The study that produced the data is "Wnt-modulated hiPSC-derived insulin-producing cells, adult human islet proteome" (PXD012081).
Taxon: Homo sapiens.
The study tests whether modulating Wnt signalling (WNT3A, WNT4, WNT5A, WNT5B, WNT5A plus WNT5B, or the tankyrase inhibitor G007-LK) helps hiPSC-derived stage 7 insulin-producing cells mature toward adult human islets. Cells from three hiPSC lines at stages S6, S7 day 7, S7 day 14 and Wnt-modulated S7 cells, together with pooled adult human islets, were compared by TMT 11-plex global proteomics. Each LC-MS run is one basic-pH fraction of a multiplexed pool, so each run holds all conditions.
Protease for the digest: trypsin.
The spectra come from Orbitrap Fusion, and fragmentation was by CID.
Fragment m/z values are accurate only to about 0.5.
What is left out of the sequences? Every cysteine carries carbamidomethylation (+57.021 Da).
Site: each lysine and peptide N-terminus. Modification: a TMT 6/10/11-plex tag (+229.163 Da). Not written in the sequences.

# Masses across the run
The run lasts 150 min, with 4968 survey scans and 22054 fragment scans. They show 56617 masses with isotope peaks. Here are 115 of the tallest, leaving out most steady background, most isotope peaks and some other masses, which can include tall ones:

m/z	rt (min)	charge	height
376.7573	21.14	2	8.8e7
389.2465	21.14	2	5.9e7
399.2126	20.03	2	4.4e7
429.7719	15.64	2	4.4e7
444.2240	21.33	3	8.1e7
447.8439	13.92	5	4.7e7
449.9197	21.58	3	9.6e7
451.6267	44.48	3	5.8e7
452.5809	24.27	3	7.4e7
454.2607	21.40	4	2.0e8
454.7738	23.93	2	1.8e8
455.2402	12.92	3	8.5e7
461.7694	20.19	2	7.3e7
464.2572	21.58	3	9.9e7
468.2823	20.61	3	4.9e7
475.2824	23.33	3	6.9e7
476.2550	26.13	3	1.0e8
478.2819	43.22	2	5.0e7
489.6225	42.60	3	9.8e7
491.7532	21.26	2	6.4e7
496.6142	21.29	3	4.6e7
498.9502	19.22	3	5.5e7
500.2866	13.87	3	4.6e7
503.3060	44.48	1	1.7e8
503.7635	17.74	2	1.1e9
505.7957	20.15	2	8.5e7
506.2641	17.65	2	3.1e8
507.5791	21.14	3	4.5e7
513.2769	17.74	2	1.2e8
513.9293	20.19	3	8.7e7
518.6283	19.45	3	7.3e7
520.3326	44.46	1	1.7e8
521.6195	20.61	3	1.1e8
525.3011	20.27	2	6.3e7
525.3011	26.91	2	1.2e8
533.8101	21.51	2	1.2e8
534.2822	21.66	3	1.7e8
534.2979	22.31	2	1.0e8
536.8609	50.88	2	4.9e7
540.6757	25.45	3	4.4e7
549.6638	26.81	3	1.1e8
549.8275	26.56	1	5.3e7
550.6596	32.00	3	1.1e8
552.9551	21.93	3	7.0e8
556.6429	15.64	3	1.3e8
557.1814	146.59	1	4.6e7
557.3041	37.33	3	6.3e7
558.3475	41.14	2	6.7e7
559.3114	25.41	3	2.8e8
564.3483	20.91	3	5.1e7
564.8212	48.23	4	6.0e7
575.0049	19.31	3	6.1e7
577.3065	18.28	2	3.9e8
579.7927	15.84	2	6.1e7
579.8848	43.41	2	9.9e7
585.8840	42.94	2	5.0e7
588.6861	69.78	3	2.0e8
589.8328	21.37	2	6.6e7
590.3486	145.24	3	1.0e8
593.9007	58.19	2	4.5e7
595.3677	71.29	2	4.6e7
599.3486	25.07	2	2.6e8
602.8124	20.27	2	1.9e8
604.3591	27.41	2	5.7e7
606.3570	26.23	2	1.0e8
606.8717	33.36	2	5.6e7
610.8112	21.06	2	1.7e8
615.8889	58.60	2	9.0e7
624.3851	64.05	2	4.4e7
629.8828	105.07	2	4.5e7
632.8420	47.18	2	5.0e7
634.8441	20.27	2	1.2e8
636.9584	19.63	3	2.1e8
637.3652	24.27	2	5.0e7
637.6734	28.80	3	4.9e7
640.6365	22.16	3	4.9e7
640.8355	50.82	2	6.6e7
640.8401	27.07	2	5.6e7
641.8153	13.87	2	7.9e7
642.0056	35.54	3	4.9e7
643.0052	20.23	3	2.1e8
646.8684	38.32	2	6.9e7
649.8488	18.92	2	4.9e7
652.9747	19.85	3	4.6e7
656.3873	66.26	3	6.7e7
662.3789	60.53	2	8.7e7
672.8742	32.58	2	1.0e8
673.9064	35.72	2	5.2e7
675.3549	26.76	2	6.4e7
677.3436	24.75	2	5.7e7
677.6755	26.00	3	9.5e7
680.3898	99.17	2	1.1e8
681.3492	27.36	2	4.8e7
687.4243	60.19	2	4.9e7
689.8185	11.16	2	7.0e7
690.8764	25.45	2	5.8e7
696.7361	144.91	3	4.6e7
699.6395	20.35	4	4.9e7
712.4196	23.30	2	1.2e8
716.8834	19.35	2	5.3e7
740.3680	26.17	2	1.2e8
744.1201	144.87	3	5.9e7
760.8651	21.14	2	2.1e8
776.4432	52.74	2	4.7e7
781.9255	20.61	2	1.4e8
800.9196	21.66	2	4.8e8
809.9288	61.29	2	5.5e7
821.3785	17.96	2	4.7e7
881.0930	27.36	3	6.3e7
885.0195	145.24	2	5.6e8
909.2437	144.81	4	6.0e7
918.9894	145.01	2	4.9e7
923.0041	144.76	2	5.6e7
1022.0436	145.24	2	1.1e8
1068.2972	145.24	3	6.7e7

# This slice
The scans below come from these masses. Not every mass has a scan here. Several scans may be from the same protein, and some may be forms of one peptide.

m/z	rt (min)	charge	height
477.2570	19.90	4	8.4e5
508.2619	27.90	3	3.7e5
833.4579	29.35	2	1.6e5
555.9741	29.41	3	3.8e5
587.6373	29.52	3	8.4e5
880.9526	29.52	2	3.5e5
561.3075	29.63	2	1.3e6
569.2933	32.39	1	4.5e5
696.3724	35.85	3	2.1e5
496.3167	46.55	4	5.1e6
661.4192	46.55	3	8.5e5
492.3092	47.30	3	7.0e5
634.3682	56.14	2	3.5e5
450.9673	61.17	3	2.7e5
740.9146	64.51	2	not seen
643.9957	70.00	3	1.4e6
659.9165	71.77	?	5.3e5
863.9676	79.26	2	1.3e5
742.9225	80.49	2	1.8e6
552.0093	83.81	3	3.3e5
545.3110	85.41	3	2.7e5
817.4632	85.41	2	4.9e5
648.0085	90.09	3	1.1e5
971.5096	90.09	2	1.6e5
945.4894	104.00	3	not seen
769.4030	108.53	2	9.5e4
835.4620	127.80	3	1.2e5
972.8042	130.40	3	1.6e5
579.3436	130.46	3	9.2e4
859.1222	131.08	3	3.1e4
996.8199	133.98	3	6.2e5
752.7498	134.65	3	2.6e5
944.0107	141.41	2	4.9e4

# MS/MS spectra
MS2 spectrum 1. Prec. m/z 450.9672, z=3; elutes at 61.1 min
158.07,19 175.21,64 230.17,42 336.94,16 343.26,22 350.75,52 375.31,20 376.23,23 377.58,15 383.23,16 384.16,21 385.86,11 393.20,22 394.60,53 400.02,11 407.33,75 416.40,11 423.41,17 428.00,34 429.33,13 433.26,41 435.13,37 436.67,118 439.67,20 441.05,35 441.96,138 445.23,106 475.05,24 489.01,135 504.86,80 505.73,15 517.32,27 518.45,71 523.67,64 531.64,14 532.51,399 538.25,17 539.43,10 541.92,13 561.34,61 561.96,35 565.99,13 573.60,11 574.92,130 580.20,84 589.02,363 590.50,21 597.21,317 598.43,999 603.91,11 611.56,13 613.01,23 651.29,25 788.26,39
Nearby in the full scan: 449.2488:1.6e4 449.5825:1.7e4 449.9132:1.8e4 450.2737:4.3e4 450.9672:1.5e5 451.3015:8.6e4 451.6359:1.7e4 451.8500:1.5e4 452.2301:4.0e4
Peak assignments: 175.21 = y1 +R, 375.31 = y3 +SL, 651.29 = y5 +LY, 504.86 = y6++ +K, 343.26 = b1 +L, 350.75 = b2++ +K, 407.33 = b3++ +L, 489.01 = b4++ +Y, 532.51 = b5++ +S, 589.02 = b6++ +L, 580.20 = b6-H2O++, 445.23 = parent-H2O+++
Possible peptides:
  LKLYSLR | 99%
Protein: Dipeptidyl peptidase 4 (DPP4, P27487)

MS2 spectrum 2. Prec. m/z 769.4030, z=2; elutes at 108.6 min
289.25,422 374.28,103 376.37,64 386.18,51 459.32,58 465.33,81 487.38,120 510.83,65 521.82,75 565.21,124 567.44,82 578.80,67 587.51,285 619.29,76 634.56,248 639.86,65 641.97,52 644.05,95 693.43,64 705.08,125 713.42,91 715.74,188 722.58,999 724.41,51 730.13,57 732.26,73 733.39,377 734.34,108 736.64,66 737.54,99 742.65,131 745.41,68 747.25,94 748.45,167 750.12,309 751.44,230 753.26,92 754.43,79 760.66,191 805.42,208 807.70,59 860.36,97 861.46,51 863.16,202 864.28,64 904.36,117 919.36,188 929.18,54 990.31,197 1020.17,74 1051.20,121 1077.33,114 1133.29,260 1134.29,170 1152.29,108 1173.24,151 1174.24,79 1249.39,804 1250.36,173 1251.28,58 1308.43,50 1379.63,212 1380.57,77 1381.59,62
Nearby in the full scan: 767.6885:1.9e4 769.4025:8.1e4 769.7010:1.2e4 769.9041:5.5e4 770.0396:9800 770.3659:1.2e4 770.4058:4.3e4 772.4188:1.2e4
Peak assignments: 289.25 = y3 +GGR, 619.29 = y7, 805.42 = y8 +W, 904.36 = y9 +V, 1051.20 = y10 +F, 374.28 = b2 +GS, 487.38 = b3 +I, 733.39 = b5 +FV, 919.36 = b6 +W, 990.31 = b7 +A, 1077.33 = b8 +S, 1249.39 = b10 +GN(deam), 386.18 = y4-H2O, 459.32 = a3, 734.34 = b5 isotope, 1250.36 = b10 isotope
Possible peptides:
  GSIFVWASGN(deam)GGR | 99%
Protein: Furin (FURIN, P09958) (or a close relative)

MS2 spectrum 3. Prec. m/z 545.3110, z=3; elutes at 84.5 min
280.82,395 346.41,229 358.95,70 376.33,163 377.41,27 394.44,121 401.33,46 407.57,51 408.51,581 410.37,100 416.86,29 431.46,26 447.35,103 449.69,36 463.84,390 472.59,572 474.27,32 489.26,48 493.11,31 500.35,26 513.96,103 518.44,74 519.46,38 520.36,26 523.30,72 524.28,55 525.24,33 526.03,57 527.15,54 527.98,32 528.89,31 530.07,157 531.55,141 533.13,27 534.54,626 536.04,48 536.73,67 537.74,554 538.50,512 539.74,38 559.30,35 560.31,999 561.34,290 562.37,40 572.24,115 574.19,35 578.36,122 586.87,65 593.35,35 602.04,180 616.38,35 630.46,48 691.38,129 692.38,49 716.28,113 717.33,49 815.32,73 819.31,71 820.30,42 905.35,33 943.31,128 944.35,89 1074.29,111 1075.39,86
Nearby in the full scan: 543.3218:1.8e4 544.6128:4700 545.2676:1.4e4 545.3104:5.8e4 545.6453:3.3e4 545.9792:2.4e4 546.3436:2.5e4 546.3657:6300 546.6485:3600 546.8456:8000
Peak assignments: 376.33 = y1 +K, 560.31 = y3 +PS, 280.82 = y3++, 691.38 = y4 +M, 346.41 = y4++, 819.31 = y5 +Q, 410.37 = y5++, 474.27 = b2 +ML, 602.04 = b3 +Q, 716.28 = b4 +N, 815.32 = b5 +V, 408.51 = b5++, 943.31 = b6 +Q, 472.59 = b6++, 1074.29 = b7 +M, 537.74 = b7++, 574.19 = a3, 572.24 = y8-NH3++ or y8-H2O++, 377.41 = y1 isotope, 561.34 = y3 isotope, 692.38 = y4 isotope, 717.33 = b4 isotope, 820.30 = y5 isotope, 944.35 = b6 isotope, 1075.39 = b7 isotope
Possible peptides:
  MLQNVQMPSK | 99%
Protein: Dipeptidyl peptidase 4 (DPP4, P27487)

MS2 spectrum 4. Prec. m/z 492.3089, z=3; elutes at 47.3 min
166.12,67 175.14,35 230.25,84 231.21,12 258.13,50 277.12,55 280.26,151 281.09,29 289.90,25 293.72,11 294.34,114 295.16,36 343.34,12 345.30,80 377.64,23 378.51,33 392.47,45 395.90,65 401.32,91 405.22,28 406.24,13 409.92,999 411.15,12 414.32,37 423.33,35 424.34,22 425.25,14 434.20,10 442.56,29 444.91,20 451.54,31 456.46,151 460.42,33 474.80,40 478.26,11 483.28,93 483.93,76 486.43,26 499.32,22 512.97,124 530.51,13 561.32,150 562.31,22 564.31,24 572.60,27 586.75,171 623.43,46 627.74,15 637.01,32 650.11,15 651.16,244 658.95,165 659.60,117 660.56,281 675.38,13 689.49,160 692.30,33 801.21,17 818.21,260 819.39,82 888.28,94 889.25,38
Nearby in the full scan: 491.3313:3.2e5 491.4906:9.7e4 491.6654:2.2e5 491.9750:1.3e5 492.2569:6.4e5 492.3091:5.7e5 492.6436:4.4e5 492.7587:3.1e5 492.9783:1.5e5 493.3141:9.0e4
Peak assignments: 175.14 = y1 +R, 564.31 = y4 +IFE, 692.30 = y5 +Q, 888.28 = y7 +PV, 444.91 = y7++, 294.34 = b1++ +K, 392.47 = b3++ +PV, 456.46 = b4++ +Q, 512.97 = b5++ +I, 586.75 = b6++ +F, 651.16 = b7++ +E, 889.25 = y7 isotope
Possible peptides:
  KPVQIFER | 99%
Protein: Deoxyguanosine kinase, mitochondrial (DGUOK, Q16854)

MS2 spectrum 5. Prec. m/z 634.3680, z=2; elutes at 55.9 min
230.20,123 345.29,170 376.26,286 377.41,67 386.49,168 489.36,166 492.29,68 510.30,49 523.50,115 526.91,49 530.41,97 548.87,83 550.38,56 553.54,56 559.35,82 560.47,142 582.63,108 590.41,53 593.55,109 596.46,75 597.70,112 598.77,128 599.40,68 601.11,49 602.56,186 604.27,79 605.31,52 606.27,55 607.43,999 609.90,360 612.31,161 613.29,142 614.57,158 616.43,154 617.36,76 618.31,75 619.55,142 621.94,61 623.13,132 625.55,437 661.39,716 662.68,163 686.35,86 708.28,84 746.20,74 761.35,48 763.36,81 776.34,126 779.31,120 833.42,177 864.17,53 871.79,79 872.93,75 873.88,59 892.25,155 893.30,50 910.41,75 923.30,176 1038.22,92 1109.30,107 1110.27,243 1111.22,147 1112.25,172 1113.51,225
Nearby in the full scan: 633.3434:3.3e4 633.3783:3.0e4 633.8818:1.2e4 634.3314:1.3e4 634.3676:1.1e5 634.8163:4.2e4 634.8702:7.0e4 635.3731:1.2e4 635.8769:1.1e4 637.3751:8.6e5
Peak assignments: 376.26 = y1 +K, 489.36 = y2 +L, 560.47 = y3 +A, 661.39 = y4 +T, 776.34 = y5 +D, 923.30 = y6 +F, 345.29 = b1 +D, 492.29 = b2 +F, 607.43 = b3 +D, 708.28 = b4 +T, 779.31 = b5 +A, 892.25 = b6 +L, 761.35 = b5-H2O, 625.55 = parent-H2O++, 377.41 = y1 isotope, 893.30 = b6 isotope
Possible peptides:
  DFDTALK | 99%
Protein: Stress-induced-phosphoprotein 1 (STIP1, P31948)

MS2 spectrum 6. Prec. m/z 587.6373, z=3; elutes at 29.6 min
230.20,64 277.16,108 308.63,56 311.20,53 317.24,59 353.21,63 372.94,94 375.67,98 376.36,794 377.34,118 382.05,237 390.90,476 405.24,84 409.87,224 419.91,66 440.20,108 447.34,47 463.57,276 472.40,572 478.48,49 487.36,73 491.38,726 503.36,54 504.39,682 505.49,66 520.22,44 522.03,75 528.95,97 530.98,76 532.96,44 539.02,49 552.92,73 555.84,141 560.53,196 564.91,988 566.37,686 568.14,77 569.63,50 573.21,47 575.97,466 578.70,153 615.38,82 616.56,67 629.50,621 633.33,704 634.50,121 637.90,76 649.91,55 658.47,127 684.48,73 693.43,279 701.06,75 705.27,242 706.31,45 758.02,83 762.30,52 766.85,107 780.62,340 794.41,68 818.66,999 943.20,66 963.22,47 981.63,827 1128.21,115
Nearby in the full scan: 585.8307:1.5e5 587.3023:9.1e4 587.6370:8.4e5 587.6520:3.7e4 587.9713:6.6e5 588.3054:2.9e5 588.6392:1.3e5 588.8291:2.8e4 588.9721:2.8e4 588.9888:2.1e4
Peak assignments: 376.36 = y1 +K, 504.39 = y2 +Q, 633.33 = y3 +E, 317.24 = y3++, 780.62 = y4 +M(ox), 390.90 = y4++, 472.40 = y5++ +Y, 528.95 = y6++ +L, 705.27 = b4, 818.66 = b5 +L, 409.87 = b5++, 981.63 = b6 +Y, 491.38 = b6++, 564.91 = b7++ +M(ox), 629.50 = b8++ +E, 487.36 = y2-NH3, 615.38 = y3-H2O, 463.57 = y5-H2O++, 555.84 = b7-H2O++, 505.49 = y2 isotope, 634.50 = y3 isotope, 706.31 = b4 isotope
Possible peptides:
  M(ox)AQELYM(ox)EQK | 99%
Protein: Eukaryotic translation initiation factor 3 subunit B (EIF3B, P55884)

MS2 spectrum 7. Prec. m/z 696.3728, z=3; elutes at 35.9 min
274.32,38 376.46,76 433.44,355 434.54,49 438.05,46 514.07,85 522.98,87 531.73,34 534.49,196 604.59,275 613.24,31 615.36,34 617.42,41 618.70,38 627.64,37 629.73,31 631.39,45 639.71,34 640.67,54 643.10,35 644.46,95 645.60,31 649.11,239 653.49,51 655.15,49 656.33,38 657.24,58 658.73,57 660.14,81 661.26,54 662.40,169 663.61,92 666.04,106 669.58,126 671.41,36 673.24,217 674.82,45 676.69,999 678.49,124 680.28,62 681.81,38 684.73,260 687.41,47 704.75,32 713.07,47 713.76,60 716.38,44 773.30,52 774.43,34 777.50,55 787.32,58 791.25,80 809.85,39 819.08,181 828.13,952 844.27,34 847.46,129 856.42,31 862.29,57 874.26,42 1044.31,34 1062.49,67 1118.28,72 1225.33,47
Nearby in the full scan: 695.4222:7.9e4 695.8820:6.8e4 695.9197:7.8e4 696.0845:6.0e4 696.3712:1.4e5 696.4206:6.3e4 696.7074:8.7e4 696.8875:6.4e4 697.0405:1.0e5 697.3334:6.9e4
Peak assignments: 376.46 = y1 +K, 433.44 = y2 +G, 534.49 = y3 +T, 662.40 = y4 +Q, 791.25 = y5 +E, 716.38 = b5, 1062.49 = b9, 649.11 = b11++ +YA, 777.50 = b13++ +EQ, 828.13 = b14++ +T, 644.46 = y4-H2O, 522.98 = b9-H2O++, 604.59 = b10-H2O++, 819.08 = b14-H2O++, 847.46 = b15-H2O++, 434.54 = y2 isotope, 645.60 = y4-H2O isotope
Possible peptides:
  SLTGQASSTYAEQTGK | 99%
Protein: Acyl-CoA dehydrogenase family member 10 (ACAD10, Q6JQN1)

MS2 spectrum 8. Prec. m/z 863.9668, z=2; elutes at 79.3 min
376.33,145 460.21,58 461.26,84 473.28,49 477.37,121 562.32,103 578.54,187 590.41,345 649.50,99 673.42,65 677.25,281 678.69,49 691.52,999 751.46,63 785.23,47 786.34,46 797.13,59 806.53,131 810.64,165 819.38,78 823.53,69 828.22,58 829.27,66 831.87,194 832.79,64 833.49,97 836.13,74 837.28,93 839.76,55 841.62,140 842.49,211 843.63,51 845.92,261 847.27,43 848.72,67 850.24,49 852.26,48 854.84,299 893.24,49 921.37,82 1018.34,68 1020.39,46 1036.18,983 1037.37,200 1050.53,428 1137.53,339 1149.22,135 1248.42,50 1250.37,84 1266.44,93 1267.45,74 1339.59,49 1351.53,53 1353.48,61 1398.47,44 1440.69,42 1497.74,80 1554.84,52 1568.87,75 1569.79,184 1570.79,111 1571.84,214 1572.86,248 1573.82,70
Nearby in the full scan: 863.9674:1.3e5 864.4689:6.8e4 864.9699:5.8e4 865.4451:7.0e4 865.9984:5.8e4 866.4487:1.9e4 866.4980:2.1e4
Peak assignments: 376.33 = y1 +K, 477.37 = y2 +T, 578.54 = y3 +T, 691.52 = y4 +L, 806.53 = y5 +D, 1050.53 = y7 +PF, 1137.53 = y8 +S, 1266.44 = y9 +E, 1440.69 = y11 +SS, 461.26 = b3 +GSS, 590.41 = b4 +E, 677.25 = b5 +S, 921.37 = b7 +PF, 1036.18 = b8 +D, 1351.53 = b11 +LTT, 460.21 = y2-NH3, 673.42 = y4-H2O, 562.32 = a4, 649.50 = a5, 854.84 = parent-H2O++, 1037.37 = b8 isotope, 1267.45 = y9 isotope
Possible peptides:
  GSSESPFDLTTK | 99%
Protein: Histone-lysine N-methyltransferase MECOM (MECOM, Q03112)

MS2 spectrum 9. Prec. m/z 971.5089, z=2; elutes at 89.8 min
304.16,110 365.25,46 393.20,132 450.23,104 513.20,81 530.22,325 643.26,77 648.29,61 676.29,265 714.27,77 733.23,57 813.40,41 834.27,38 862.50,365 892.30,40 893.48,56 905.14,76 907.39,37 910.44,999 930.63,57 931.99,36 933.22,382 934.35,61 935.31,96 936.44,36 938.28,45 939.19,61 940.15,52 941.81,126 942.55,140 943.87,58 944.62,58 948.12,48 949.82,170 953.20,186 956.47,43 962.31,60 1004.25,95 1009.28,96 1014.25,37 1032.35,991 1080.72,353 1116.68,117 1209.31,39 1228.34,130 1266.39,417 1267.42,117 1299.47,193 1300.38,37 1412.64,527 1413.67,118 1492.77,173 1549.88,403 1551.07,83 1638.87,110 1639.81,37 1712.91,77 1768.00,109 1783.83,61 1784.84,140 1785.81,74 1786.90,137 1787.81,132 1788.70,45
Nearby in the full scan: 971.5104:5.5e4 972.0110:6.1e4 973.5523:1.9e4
Peak assignments: 304.16 = y2 +ER, 530.22 = y4 +PE, 643.26 = y5 +I, 714.27 = y6 +A, 813.40 = y7 +V, 910.44 = y8 +P, 1009.28 = y9 +V, 1080.72 = y10 +A, 1266.39 = y12 +GE, 1492.77 = y14 +PE, 1549.88 = y15 +G, 393.20 = b1 +Y, 450.23 = b2 +G, 676.29 = b4 +PE, 733.23 = b5 +G, 862.50 = b6 +E, 933.22 = b7 +A, 1032.35 = b8 +V, 1228.34 = b10 +PV, 1299.47 = b11 +A, 1412.64 = b12 +I, 1638.87 = b14 +PE, 1768.00 = b15 +E, 513.20 = y4-NH3, 892.30 = y8-H2O, 893.48 = y8-NH3, 365.25 = a1, 648.29 = a4, 834.27 = a6, 934.35 = b7 isotope, 1267.42 = y12 isotope, 1300.38 = b11 isotope, 1413.67 = b12 isotope, 1551.07 = y15 isotope, 1639.81 = b14 isotope
Possible peptides:
  YGPEGEAVPVAIPEER | 99%
Protein: DNA polymerase subunit gamma-1 (POLG, P54098)

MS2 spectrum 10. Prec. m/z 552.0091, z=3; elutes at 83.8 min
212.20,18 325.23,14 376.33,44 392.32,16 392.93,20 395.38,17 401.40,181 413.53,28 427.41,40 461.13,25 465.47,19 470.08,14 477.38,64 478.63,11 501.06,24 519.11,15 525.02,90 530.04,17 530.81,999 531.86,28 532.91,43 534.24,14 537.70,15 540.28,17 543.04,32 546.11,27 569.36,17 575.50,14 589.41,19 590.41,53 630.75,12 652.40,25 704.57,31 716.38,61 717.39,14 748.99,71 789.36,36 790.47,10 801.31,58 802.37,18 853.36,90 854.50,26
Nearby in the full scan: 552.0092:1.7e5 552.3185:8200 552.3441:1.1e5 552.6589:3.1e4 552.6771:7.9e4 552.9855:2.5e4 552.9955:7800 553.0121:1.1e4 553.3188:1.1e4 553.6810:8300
Peak assignments: 376.33 = y1 +K, 477.38 = y2 +T, 590.41 = y3 +L, 704.57 = y4 +N, 801.31 = y5 +P, 401.40 = y5++, 716.38 = b4, 853.36 = b5 +H, 427.41 = b5++, 532.91 = b7++ +PN, 546.11 = parent-H2O+++, 717.39 = b4 isotope, 802.37 = y5 isotope, 854.50 = b5 isotope
Possible peptides:
  LLLM(ox)HPNLTK | 99%
Protein: Transmembrane protein 214 (TMEM214, Q6NUQ4)

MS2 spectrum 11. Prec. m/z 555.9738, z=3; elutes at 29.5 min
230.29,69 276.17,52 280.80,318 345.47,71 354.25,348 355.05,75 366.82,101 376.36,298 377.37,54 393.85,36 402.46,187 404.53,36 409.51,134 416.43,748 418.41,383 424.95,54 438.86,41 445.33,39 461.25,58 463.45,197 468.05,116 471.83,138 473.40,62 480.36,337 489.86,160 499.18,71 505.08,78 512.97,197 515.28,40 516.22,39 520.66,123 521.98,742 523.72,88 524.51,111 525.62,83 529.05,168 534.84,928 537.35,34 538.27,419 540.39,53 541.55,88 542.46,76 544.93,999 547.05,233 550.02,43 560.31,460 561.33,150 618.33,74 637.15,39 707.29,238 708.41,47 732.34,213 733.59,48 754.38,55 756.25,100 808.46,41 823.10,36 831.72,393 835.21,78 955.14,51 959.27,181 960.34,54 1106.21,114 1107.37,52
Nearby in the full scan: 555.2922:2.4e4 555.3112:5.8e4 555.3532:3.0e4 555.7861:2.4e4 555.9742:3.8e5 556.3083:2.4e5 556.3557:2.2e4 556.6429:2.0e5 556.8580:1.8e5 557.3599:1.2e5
Against scan 3, the neutral mass is about 31.99 Da heavier. Recurring here: that scan's y1, y3 and y3++.
Peak assignments: 376.36 = y1 +K, 463.45 = y2 +S, 560.31 = y3 +P, 280.80 = y3++, 707.29 = y4 +M(ox), 354.25 = y4++, 418.41 = y5++ +Q, 468.05 = y6++ +V, 524.51 = y7++ +N, 618.33 = b3 +M(ox)LQ, 732.34 = b4 +N, 366.82 = b4++, 416.43 = b5++ +V, 959.27 = b6 +Q, 480.36 = b6++, 445.33 = y2-H2O, 544.93 = b7-H2O++, 377.37 = y1 isotope, 561.33 = y3 isotope, 708.41 = y4 isotope, 960.34 = b6 isotope
Possible peptides:
  M(ox)LQNVQM(ox)PSK | 99%
Protein: Dipeptidyl peptidase 4 (DPP4, P27487)

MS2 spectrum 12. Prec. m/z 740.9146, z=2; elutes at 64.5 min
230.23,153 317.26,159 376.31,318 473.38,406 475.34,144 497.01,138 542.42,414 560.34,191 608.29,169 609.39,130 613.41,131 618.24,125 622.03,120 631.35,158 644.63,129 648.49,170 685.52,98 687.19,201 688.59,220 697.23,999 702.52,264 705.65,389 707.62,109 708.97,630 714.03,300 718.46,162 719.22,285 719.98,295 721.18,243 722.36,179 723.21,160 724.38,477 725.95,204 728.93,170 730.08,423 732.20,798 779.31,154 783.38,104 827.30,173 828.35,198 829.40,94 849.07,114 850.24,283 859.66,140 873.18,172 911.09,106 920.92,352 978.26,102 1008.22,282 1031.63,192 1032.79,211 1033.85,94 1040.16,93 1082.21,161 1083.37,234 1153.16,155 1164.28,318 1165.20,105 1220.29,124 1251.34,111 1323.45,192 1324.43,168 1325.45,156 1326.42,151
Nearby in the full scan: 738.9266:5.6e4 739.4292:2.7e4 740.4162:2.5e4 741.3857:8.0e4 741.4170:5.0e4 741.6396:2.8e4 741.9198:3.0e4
Peak assignments: 376.31 = y1 +K, 473.38 = y2 +P, 560.34 = y3 +S, 631.35 = y4 +A, 702.52 = y5 +A, 317.26 = b1 +S, 648.49 = b4 +PFS, 779.31 = b5 +M, 542.42 = y3-H2O, 613.41 = y4-H2O, 685.52 = y5-NH3, 732.20 = parent-H2O++
Possible peptides:
  SPFSMAASPK | 99%
Protein: Ubinuclein-2 (UBN2, Q6ZU65)

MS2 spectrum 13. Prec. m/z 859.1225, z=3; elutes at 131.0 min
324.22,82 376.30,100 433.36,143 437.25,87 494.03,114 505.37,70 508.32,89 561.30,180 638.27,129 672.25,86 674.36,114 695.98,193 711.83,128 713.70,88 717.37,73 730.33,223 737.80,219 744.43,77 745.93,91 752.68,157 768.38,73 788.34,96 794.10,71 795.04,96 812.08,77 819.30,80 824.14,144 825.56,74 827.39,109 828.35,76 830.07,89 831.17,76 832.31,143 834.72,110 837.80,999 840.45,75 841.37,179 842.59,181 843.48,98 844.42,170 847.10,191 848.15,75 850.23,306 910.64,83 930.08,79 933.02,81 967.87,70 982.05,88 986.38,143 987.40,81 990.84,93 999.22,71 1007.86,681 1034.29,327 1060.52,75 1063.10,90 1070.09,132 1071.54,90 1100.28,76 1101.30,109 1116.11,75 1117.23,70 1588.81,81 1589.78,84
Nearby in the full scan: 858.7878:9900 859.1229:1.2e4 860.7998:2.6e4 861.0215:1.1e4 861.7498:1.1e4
Peak assignments: nothing assigned
Possible peptides: unassigned

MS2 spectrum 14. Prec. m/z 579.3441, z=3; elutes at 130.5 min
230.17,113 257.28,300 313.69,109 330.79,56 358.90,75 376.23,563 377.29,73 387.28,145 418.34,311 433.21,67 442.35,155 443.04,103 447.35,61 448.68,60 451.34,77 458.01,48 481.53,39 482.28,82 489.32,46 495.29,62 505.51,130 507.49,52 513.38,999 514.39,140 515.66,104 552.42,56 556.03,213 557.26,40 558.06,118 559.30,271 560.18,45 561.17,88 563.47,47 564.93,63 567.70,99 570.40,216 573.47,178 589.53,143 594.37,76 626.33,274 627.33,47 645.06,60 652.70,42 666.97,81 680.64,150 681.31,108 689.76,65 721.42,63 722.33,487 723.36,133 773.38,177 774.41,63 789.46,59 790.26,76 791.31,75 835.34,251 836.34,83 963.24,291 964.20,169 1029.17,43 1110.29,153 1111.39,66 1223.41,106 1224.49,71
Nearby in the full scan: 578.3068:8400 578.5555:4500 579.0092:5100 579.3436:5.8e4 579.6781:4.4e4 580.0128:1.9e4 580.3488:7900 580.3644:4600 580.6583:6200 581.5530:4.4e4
Peak assignments: 376.23 = y1 +K, 513.38 = y2 +H, 257.28 = y2++, 626.33 = y3 +L, 313.69 = y3++, 773.38 = y4 +F, 387.28 = y4++, 451.34 = y5++ +Q, 589.53 = y7++ +YI, 559.30 = b3 +TID, 722.33 = b4 +Y, 835.34 = b5 +I, 418.34 = b5++, 482.28 = b6++ +Q, 556.03 = b7++ +F, 680.64 = b9++ +LH, 495.29 = y2-H2O, 573.47 = parent-H2O+++, 377.29 = y1 isotope, 514.39 = y2 isotope, 560.18 = b3 isotope, 627.33 = y3 isotope, 723.36 = b4 isotope, 774.41 = y4 isotope, 836.34 = b5 isotope
Possible peptides:
  TIDYIQFLHK | 99%
Protein: Max-like protein X (MLX, Q9UH92)

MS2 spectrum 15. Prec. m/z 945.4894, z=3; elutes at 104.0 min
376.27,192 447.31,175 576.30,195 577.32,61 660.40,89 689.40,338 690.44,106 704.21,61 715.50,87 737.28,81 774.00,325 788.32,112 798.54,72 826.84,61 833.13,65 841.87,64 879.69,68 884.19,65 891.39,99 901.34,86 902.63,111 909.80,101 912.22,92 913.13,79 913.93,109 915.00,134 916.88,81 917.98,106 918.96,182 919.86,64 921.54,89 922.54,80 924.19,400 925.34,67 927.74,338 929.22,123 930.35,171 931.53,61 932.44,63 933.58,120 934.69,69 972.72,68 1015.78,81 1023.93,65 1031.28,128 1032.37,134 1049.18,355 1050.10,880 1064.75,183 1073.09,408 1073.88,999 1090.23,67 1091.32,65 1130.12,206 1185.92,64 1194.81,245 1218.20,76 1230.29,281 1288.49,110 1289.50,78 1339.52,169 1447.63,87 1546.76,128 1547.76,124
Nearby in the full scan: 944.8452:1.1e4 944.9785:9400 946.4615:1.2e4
Peak assignments: 376.27 = y1 +K, 447.31 = y2 +A, 576.30 = y3 +E, 689.40 = y4 +L, 660.40 = b9++, 1447.63 = b10 +Q, 1546.76 = b11 +V, 774.00 = b11++, 902.63 = b13++ +EQ, 1023.93 = b15++ +DQ, 1073.88 = b16++ +V, 1130.12 = b17++ +L, 1194.81 = b18++ +E, 1230.29 = b19++ +A, 715.50 = b10-H2O++, 1064.75 = b16-H2O++, 577.32 = y3 isotope, 690.44 = y4 isotope, 1547.76 = b11 isotope
Possible peptides:
  MTLEEQEQTQVEQDQVLEAK | 99%
Protein: Kinesin-like protein KIF20B (KIF20B, Q96Q89)

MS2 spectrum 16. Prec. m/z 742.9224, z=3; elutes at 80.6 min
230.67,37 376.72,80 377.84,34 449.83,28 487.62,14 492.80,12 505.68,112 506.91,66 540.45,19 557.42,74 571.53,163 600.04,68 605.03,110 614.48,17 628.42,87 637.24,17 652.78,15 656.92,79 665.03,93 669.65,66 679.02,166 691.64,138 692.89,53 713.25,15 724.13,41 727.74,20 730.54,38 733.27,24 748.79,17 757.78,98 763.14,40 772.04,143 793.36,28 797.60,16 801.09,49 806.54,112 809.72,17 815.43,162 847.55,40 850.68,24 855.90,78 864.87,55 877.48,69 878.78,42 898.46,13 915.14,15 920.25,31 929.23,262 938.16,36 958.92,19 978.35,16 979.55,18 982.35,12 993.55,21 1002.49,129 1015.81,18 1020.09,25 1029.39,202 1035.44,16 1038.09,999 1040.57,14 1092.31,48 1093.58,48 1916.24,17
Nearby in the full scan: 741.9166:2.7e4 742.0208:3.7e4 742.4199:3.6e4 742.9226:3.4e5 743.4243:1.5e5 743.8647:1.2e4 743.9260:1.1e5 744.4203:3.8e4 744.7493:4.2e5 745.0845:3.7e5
Peak assignments: nothing assigned
Possible peptides: no confident match

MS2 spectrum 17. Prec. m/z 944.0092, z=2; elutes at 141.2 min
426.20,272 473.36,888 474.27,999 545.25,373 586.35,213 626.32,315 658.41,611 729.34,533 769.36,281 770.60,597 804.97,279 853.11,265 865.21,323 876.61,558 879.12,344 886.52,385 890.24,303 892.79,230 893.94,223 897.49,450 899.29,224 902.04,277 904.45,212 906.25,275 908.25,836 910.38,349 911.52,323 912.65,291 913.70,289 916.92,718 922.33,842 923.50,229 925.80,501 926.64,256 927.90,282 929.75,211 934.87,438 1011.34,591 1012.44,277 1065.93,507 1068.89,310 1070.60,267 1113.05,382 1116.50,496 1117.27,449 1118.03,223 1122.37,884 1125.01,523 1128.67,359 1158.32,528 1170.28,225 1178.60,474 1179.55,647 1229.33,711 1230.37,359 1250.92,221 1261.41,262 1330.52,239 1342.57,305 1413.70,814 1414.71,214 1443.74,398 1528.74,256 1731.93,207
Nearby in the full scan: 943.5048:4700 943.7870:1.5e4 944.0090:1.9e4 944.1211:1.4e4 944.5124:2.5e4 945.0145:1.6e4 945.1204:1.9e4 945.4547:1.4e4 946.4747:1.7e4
Peak assignments: 426.20 = y4, 626.32 = y6 +SL, 897.49 = y9 +SAI, 1011.34 = y10 +N, 1158.32 = y11 +F, 1229.33 = y12 +A, 1342.57 = y13 +L, 1413.70 = y14 +A, 1528.74 = y15 +D, 474.27 = b2 +ED, 545.25 = b3 +A, 658.41 = b4 +L, 729.34 = b5 +A, 876.61 = b6 +F, 1261.41 = b10, 1330.52 = b11-H2O, 1443.74 = b12-H2O, 934.87 = parent-H2O++, 1012.44 = y10 isotope, 1230.37 = y12 isotope, 1414.71 = y14 isotope
Possible peptides:
  EDALAFNSAISLPGPR | 99%
Protein: Cyclin-A2 (CCNA2, P20248)

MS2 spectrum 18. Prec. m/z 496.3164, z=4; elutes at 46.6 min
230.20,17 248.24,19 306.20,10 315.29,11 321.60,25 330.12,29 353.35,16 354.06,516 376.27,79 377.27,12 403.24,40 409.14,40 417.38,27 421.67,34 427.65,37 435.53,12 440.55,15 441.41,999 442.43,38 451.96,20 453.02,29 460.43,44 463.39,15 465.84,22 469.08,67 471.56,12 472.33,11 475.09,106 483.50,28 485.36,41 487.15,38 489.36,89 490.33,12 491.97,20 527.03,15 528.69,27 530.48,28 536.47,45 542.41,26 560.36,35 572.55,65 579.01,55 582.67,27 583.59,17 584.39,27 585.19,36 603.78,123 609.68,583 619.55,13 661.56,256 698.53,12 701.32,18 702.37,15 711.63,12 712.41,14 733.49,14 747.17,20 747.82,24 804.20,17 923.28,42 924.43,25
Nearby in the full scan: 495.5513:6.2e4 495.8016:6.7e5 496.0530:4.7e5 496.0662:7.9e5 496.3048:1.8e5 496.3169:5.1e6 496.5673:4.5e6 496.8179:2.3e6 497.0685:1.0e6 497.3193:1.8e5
Compared with scan 5, the neutral mass is about 714.52 Da heavier. Recurring here: that scan's y1, y2 and y3.
Peak assignments: 376.27 = y1 +K, 489.36 = y2 +L, 560.36 = y3 +A, 603.78 = b4++, 441.41 = b5+++ +D, 475.09 = b6+++ +T, 542.41 = y3-H2O, 661.56 = b5++ or y4, 377.27 = y1 isotope, 490.33 = y2 isotope
Possible peptides:
  KKDFDTALK | 99%
Protein: Stress-induced-phosphoprotein 1 (STIP1, P31948)

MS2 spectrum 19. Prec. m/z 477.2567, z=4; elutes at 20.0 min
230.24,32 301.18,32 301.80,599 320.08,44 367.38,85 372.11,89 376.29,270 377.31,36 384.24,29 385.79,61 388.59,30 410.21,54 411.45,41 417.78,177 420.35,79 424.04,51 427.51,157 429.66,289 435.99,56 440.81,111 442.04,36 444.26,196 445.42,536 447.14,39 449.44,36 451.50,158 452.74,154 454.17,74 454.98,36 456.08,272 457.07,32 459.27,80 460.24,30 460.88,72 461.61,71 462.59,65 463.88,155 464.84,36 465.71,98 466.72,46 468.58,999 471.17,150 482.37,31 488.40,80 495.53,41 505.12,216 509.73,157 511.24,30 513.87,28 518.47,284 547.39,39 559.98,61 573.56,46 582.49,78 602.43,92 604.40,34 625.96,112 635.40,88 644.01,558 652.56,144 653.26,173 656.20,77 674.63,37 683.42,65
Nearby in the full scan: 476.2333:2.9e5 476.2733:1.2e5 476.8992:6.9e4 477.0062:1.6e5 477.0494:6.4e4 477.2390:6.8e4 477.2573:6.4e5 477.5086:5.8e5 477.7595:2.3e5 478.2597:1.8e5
Peak assignments: 376.29 = y1 +K, 602.43 = y3 +PE, 301.80 = y3++, 518.47 = y7++, 625.96 = y9++ +SQ, 417.78 = y9+++, 456.08 = y10+++ +D, 444.26 = b2 +DV, 653.26 = b10++, 445.42 = y6-H2O++, 644.01 = b10-H2O++, 377.31 = y1 isotope
Possible peptides:
  DVPDSQQHPAPEK | 99%
Protein: Bromodomain-containing protein 4 (BRD4, O60885)

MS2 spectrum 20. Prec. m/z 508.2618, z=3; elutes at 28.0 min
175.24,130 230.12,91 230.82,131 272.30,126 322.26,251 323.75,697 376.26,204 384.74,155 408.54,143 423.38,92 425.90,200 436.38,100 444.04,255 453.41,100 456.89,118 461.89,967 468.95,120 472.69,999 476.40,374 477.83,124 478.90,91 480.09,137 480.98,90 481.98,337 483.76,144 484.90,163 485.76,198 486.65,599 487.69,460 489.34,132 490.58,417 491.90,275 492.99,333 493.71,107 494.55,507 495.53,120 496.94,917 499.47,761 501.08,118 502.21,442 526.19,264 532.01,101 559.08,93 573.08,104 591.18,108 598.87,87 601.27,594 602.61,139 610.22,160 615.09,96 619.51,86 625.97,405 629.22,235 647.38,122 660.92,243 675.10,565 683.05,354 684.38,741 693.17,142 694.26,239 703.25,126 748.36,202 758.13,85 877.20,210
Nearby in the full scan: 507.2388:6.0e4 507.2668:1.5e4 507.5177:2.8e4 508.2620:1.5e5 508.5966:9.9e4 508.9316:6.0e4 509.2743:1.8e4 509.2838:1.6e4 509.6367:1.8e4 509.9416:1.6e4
Peak assignments: 175.24 = y1 +R, 230.82 = y3++ +RE, 323.75 = y5++ +GE, 461.89 = y7++ +FE, 526.19 = y8++ +E, 601.27 = b3 +LEE, 748.36 = b4 +F, 610.22 = b8++, 675.10 = b9++ +E, 502.21 = parent-H2O+++
Possible peptides:
  LEEFEGERER | 99%
Protein: Golgin subfamily A member 3 (GOLGA3, Q08378)

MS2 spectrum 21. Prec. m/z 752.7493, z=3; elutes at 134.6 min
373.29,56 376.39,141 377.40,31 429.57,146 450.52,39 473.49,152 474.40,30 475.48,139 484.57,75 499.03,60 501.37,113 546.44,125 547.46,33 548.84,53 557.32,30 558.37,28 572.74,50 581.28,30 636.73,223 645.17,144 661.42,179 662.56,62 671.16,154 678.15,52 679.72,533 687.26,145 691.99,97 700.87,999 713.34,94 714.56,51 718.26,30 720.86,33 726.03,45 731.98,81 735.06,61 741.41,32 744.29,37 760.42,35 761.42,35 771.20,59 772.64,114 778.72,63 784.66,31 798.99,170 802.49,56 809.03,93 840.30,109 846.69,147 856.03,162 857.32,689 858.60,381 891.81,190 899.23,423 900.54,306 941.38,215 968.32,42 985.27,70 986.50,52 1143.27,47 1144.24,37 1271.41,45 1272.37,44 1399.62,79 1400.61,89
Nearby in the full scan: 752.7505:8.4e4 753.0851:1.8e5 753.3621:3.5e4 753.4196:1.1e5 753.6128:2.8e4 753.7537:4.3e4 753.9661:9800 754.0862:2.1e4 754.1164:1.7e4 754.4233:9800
Peak assignments: 376.39 = y1 +K, 475.48 = y2 +V, 546.44 = y3 +A, 661.42 = y4 +D, 760.42 = y5 +V, 857.32 = y6 +P, 429.57 = y6++, 557.32 = y8++ +QQ, 679.72 = y10++ +PF, 772.64 = y11++ +W, 713.34 = b4, 899.23 = b5 +W, 499.03 = b6++ +P, 636.73 = b8++ +FQ, 1399.62 = b9 +Q, 856.03 = b12++ +PVD, 891.81 = b13++ +A, 941.38 = b14++ +V, 377.40 = y1 isotope, 547.46 = y3 isotope, 662.56 = y4 isotope
Possible peptides:
  HQFAWPFQQPVDAVK | 99%
Protein: Bromodomain-containing protein 4 (BRD4, O60885)

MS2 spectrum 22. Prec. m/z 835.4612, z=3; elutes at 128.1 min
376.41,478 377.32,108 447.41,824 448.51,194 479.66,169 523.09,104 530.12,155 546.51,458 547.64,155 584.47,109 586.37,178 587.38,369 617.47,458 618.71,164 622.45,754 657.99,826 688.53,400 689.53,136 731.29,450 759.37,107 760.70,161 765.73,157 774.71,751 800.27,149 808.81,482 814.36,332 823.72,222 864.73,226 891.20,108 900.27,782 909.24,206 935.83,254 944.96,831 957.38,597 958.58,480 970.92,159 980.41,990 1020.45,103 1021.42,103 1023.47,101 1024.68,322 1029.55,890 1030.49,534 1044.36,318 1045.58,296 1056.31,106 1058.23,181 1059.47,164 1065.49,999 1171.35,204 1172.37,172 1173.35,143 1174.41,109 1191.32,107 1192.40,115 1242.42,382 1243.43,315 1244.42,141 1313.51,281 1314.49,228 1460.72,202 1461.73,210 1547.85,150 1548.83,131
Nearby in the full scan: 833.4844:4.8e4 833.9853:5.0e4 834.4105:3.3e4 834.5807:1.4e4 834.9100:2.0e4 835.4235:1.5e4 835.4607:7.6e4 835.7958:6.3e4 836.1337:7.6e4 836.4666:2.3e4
Peak assignments: 376.41 = y1 +K, 447.41 = y2 +A, 546.51 = y3 +V, 617.47 = y4 +A, 688.53 = y5 +A, 759.37 = y6 +A, 957.38 = y8 +PT, 479.66 = y8++, 523.09 = y9++ +S, 584.47 = b4, 1460.72 = b12, 731.29 = b12++, 1547.85 = b13 +S, 774.71 = b13++, 909.24 = b16++ +PTA, 944.96 = b17++ +A, 980.41 = b18++ +A, 1029.55 = b19++ +V, 1065.49 = b20++ +A, 765.73 = b13-H2O++, 864.73 = b15-H2O++, 900.27 = b16-H2O++, 935.83 = b17-H2O++, 1056.31 = b20-H2O++, 377.32 = y1 isotope, 448.51 = y2 isotope, 547.64 = y3 isotope, 689.53 = y5 isotope, 1461.73 = b12 isotope, 1548.83 = b13 isotope
Possible peptides:
  GAILSEEELAAM(ox)SPTAAAVAK | 99%
Protein: Nucleoprotein TPR (TPR, P12270)

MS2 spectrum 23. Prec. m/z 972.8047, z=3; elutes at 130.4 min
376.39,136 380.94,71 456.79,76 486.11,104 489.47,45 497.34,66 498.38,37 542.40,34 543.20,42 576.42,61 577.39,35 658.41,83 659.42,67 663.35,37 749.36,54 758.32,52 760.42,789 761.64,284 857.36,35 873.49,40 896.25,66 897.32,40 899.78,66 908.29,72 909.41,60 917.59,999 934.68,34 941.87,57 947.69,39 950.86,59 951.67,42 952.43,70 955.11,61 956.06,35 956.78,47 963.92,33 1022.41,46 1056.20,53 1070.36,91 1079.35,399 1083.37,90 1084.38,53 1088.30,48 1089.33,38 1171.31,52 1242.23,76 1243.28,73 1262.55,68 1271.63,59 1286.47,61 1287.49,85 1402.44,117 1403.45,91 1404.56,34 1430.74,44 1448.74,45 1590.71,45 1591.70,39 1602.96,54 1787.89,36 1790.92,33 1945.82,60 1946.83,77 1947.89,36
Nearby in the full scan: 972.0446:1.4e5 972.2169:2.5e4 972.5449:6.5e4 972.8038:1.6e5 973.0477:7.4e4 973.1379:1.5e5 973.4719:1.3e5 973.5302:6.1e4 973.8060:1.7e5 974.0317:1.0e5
Peak assignments: 376.39 = y1 +K, 576.42 = y3 +SI, 663.35 = y4 +S, 760.42 = y5 +P, 1083.37 = y8 +LPL, 542.40 = y8++, 1287.49 = y21++, 896.25 = b6, 1056.20 = b7 +C, 1171.31 = b8 +D, 1242.23 = b9 +A, 1402.44 = b10 +C, 1590.71 = b12 +ST, 917.59 = b14++ +NE, 1022.41 = b16++ +LP, 1079.35 = b17++ +L, 952.43 = y7-H2O, 908.29 = b14-H2O++, 486.11 = b2-H2O or y7++, 1070.36 = b17-H2O++ or b17-NH3++, 897.32 = b6 isotope, 1243.28 = b9 isotope, 1403.45 = b10 isotope, 1591.70 = b12 isotope
Possible peptides:
  NCSGTFCDACSTNELPLPSSIK | 99%
Protein: Isoform 3 of Protein RUFY3 (RUFY3, Q7L099-3) (or a close relative)

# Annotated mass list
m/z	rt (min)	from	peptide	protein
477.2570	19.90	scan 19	DVPDSQQHPAPEK	BRD4
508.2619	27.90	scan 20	LEEFEGERER	GOLGA3
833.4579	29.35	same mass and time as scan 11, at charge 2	M(ox)LQNVQM(ox)PSK	DPP4
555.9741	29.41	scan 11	M(ox)LQNVQM(ox)PSK	DPP4
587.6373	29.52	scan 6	M(ox)AQELYM(ox)EQK	EIF3B
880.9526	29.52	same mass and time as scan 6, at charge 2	M(ox)AQELYM(ox)EQK	EIF3B
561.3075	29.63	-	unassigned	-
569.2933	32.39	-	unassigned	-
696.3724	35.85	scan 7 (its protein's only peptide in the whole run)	SLTGQASSTYAEQTGK	ACAD10 (rests on one peptide)
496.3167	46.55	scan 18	KKDFDTALK	STIP1
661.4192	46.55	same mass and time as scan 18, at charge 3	KKDFDTALK	STIP1
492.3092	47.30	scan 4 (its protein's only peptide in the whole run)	KPVQIFER	DGUOK (rests on one peptide)
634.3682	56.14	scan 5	DFDTALK	STIP1
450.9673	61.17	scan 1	LKLYSLR	DPP4
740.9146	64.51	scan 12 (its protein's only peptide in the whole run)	SPFSMAASPK	UBN2 (rests on one peptide)
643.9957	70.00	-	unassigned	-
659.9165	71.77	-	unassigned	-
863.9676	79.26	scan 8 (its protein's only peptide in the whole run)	GSSESPFDLTTK	MECOM (rests on one peptide)
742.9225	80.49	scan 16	unassigned	-
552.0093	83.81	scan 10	LLLM(ox)HPNLTK	TMEM214
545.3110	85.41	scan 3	MLQNVQMPSK	DPP4
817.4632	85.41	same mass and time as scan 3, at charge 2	MLQNVQMPSK	DPP4
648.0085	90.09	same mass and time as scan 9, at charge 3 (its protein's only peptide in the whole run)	YGPEGEAVPVAIPEER	POLG (rests on one peptide)
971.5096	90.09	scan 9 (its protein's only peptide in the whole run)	YGPEGEAVPVAIPEER	POLG (rests on one peptide)
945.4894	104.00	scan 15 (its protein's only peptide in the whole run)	MTLEEQEQTQVEQDQVLEAK	KIF20B (rests on one peptide)
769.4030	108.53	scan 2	GSIFVWASGN(deam)GGR	FURIN (or a close relative)
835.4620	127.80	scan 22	GAILSEEELAAM(ox)SPTAAAVAK	TPR
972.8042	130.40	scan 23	NCSGTFCDACSTNELPLPSSIK	RUFY3 (or a close relative)
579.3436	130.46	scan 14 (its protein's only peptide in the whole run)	TIDYIQFLHK	MLX (rests on one peptide)
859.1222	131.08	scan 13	unassigned	-
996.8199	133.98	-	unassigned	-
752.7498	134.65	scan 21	HQFAWPFQQPVDAVK	BRD4
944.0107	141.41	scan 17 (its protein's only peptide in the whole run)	EDALAFNSAISLPGPR	CCNA2 (rests on one peptide)

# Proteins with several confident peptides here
- Scans 1, 3 and 11: 2 peptides of Dipeptidyl peptidase 4 (DPP4, P27487). These scans cover residues 55-61 and 503-512 of its 766 residues.
- Scans 5 and 18: 2 peptides of Stress-induced-phosphoprotein 1 (STIP1, P31948). These scans cover residues 238-246 of its 543 residues.
- Scans 19 and 21: 2 peptides of Bromodomain-containing protein 4 (BRD4, O60885). These scans cover residues 77-91 and 334-346 of its 1362 residues.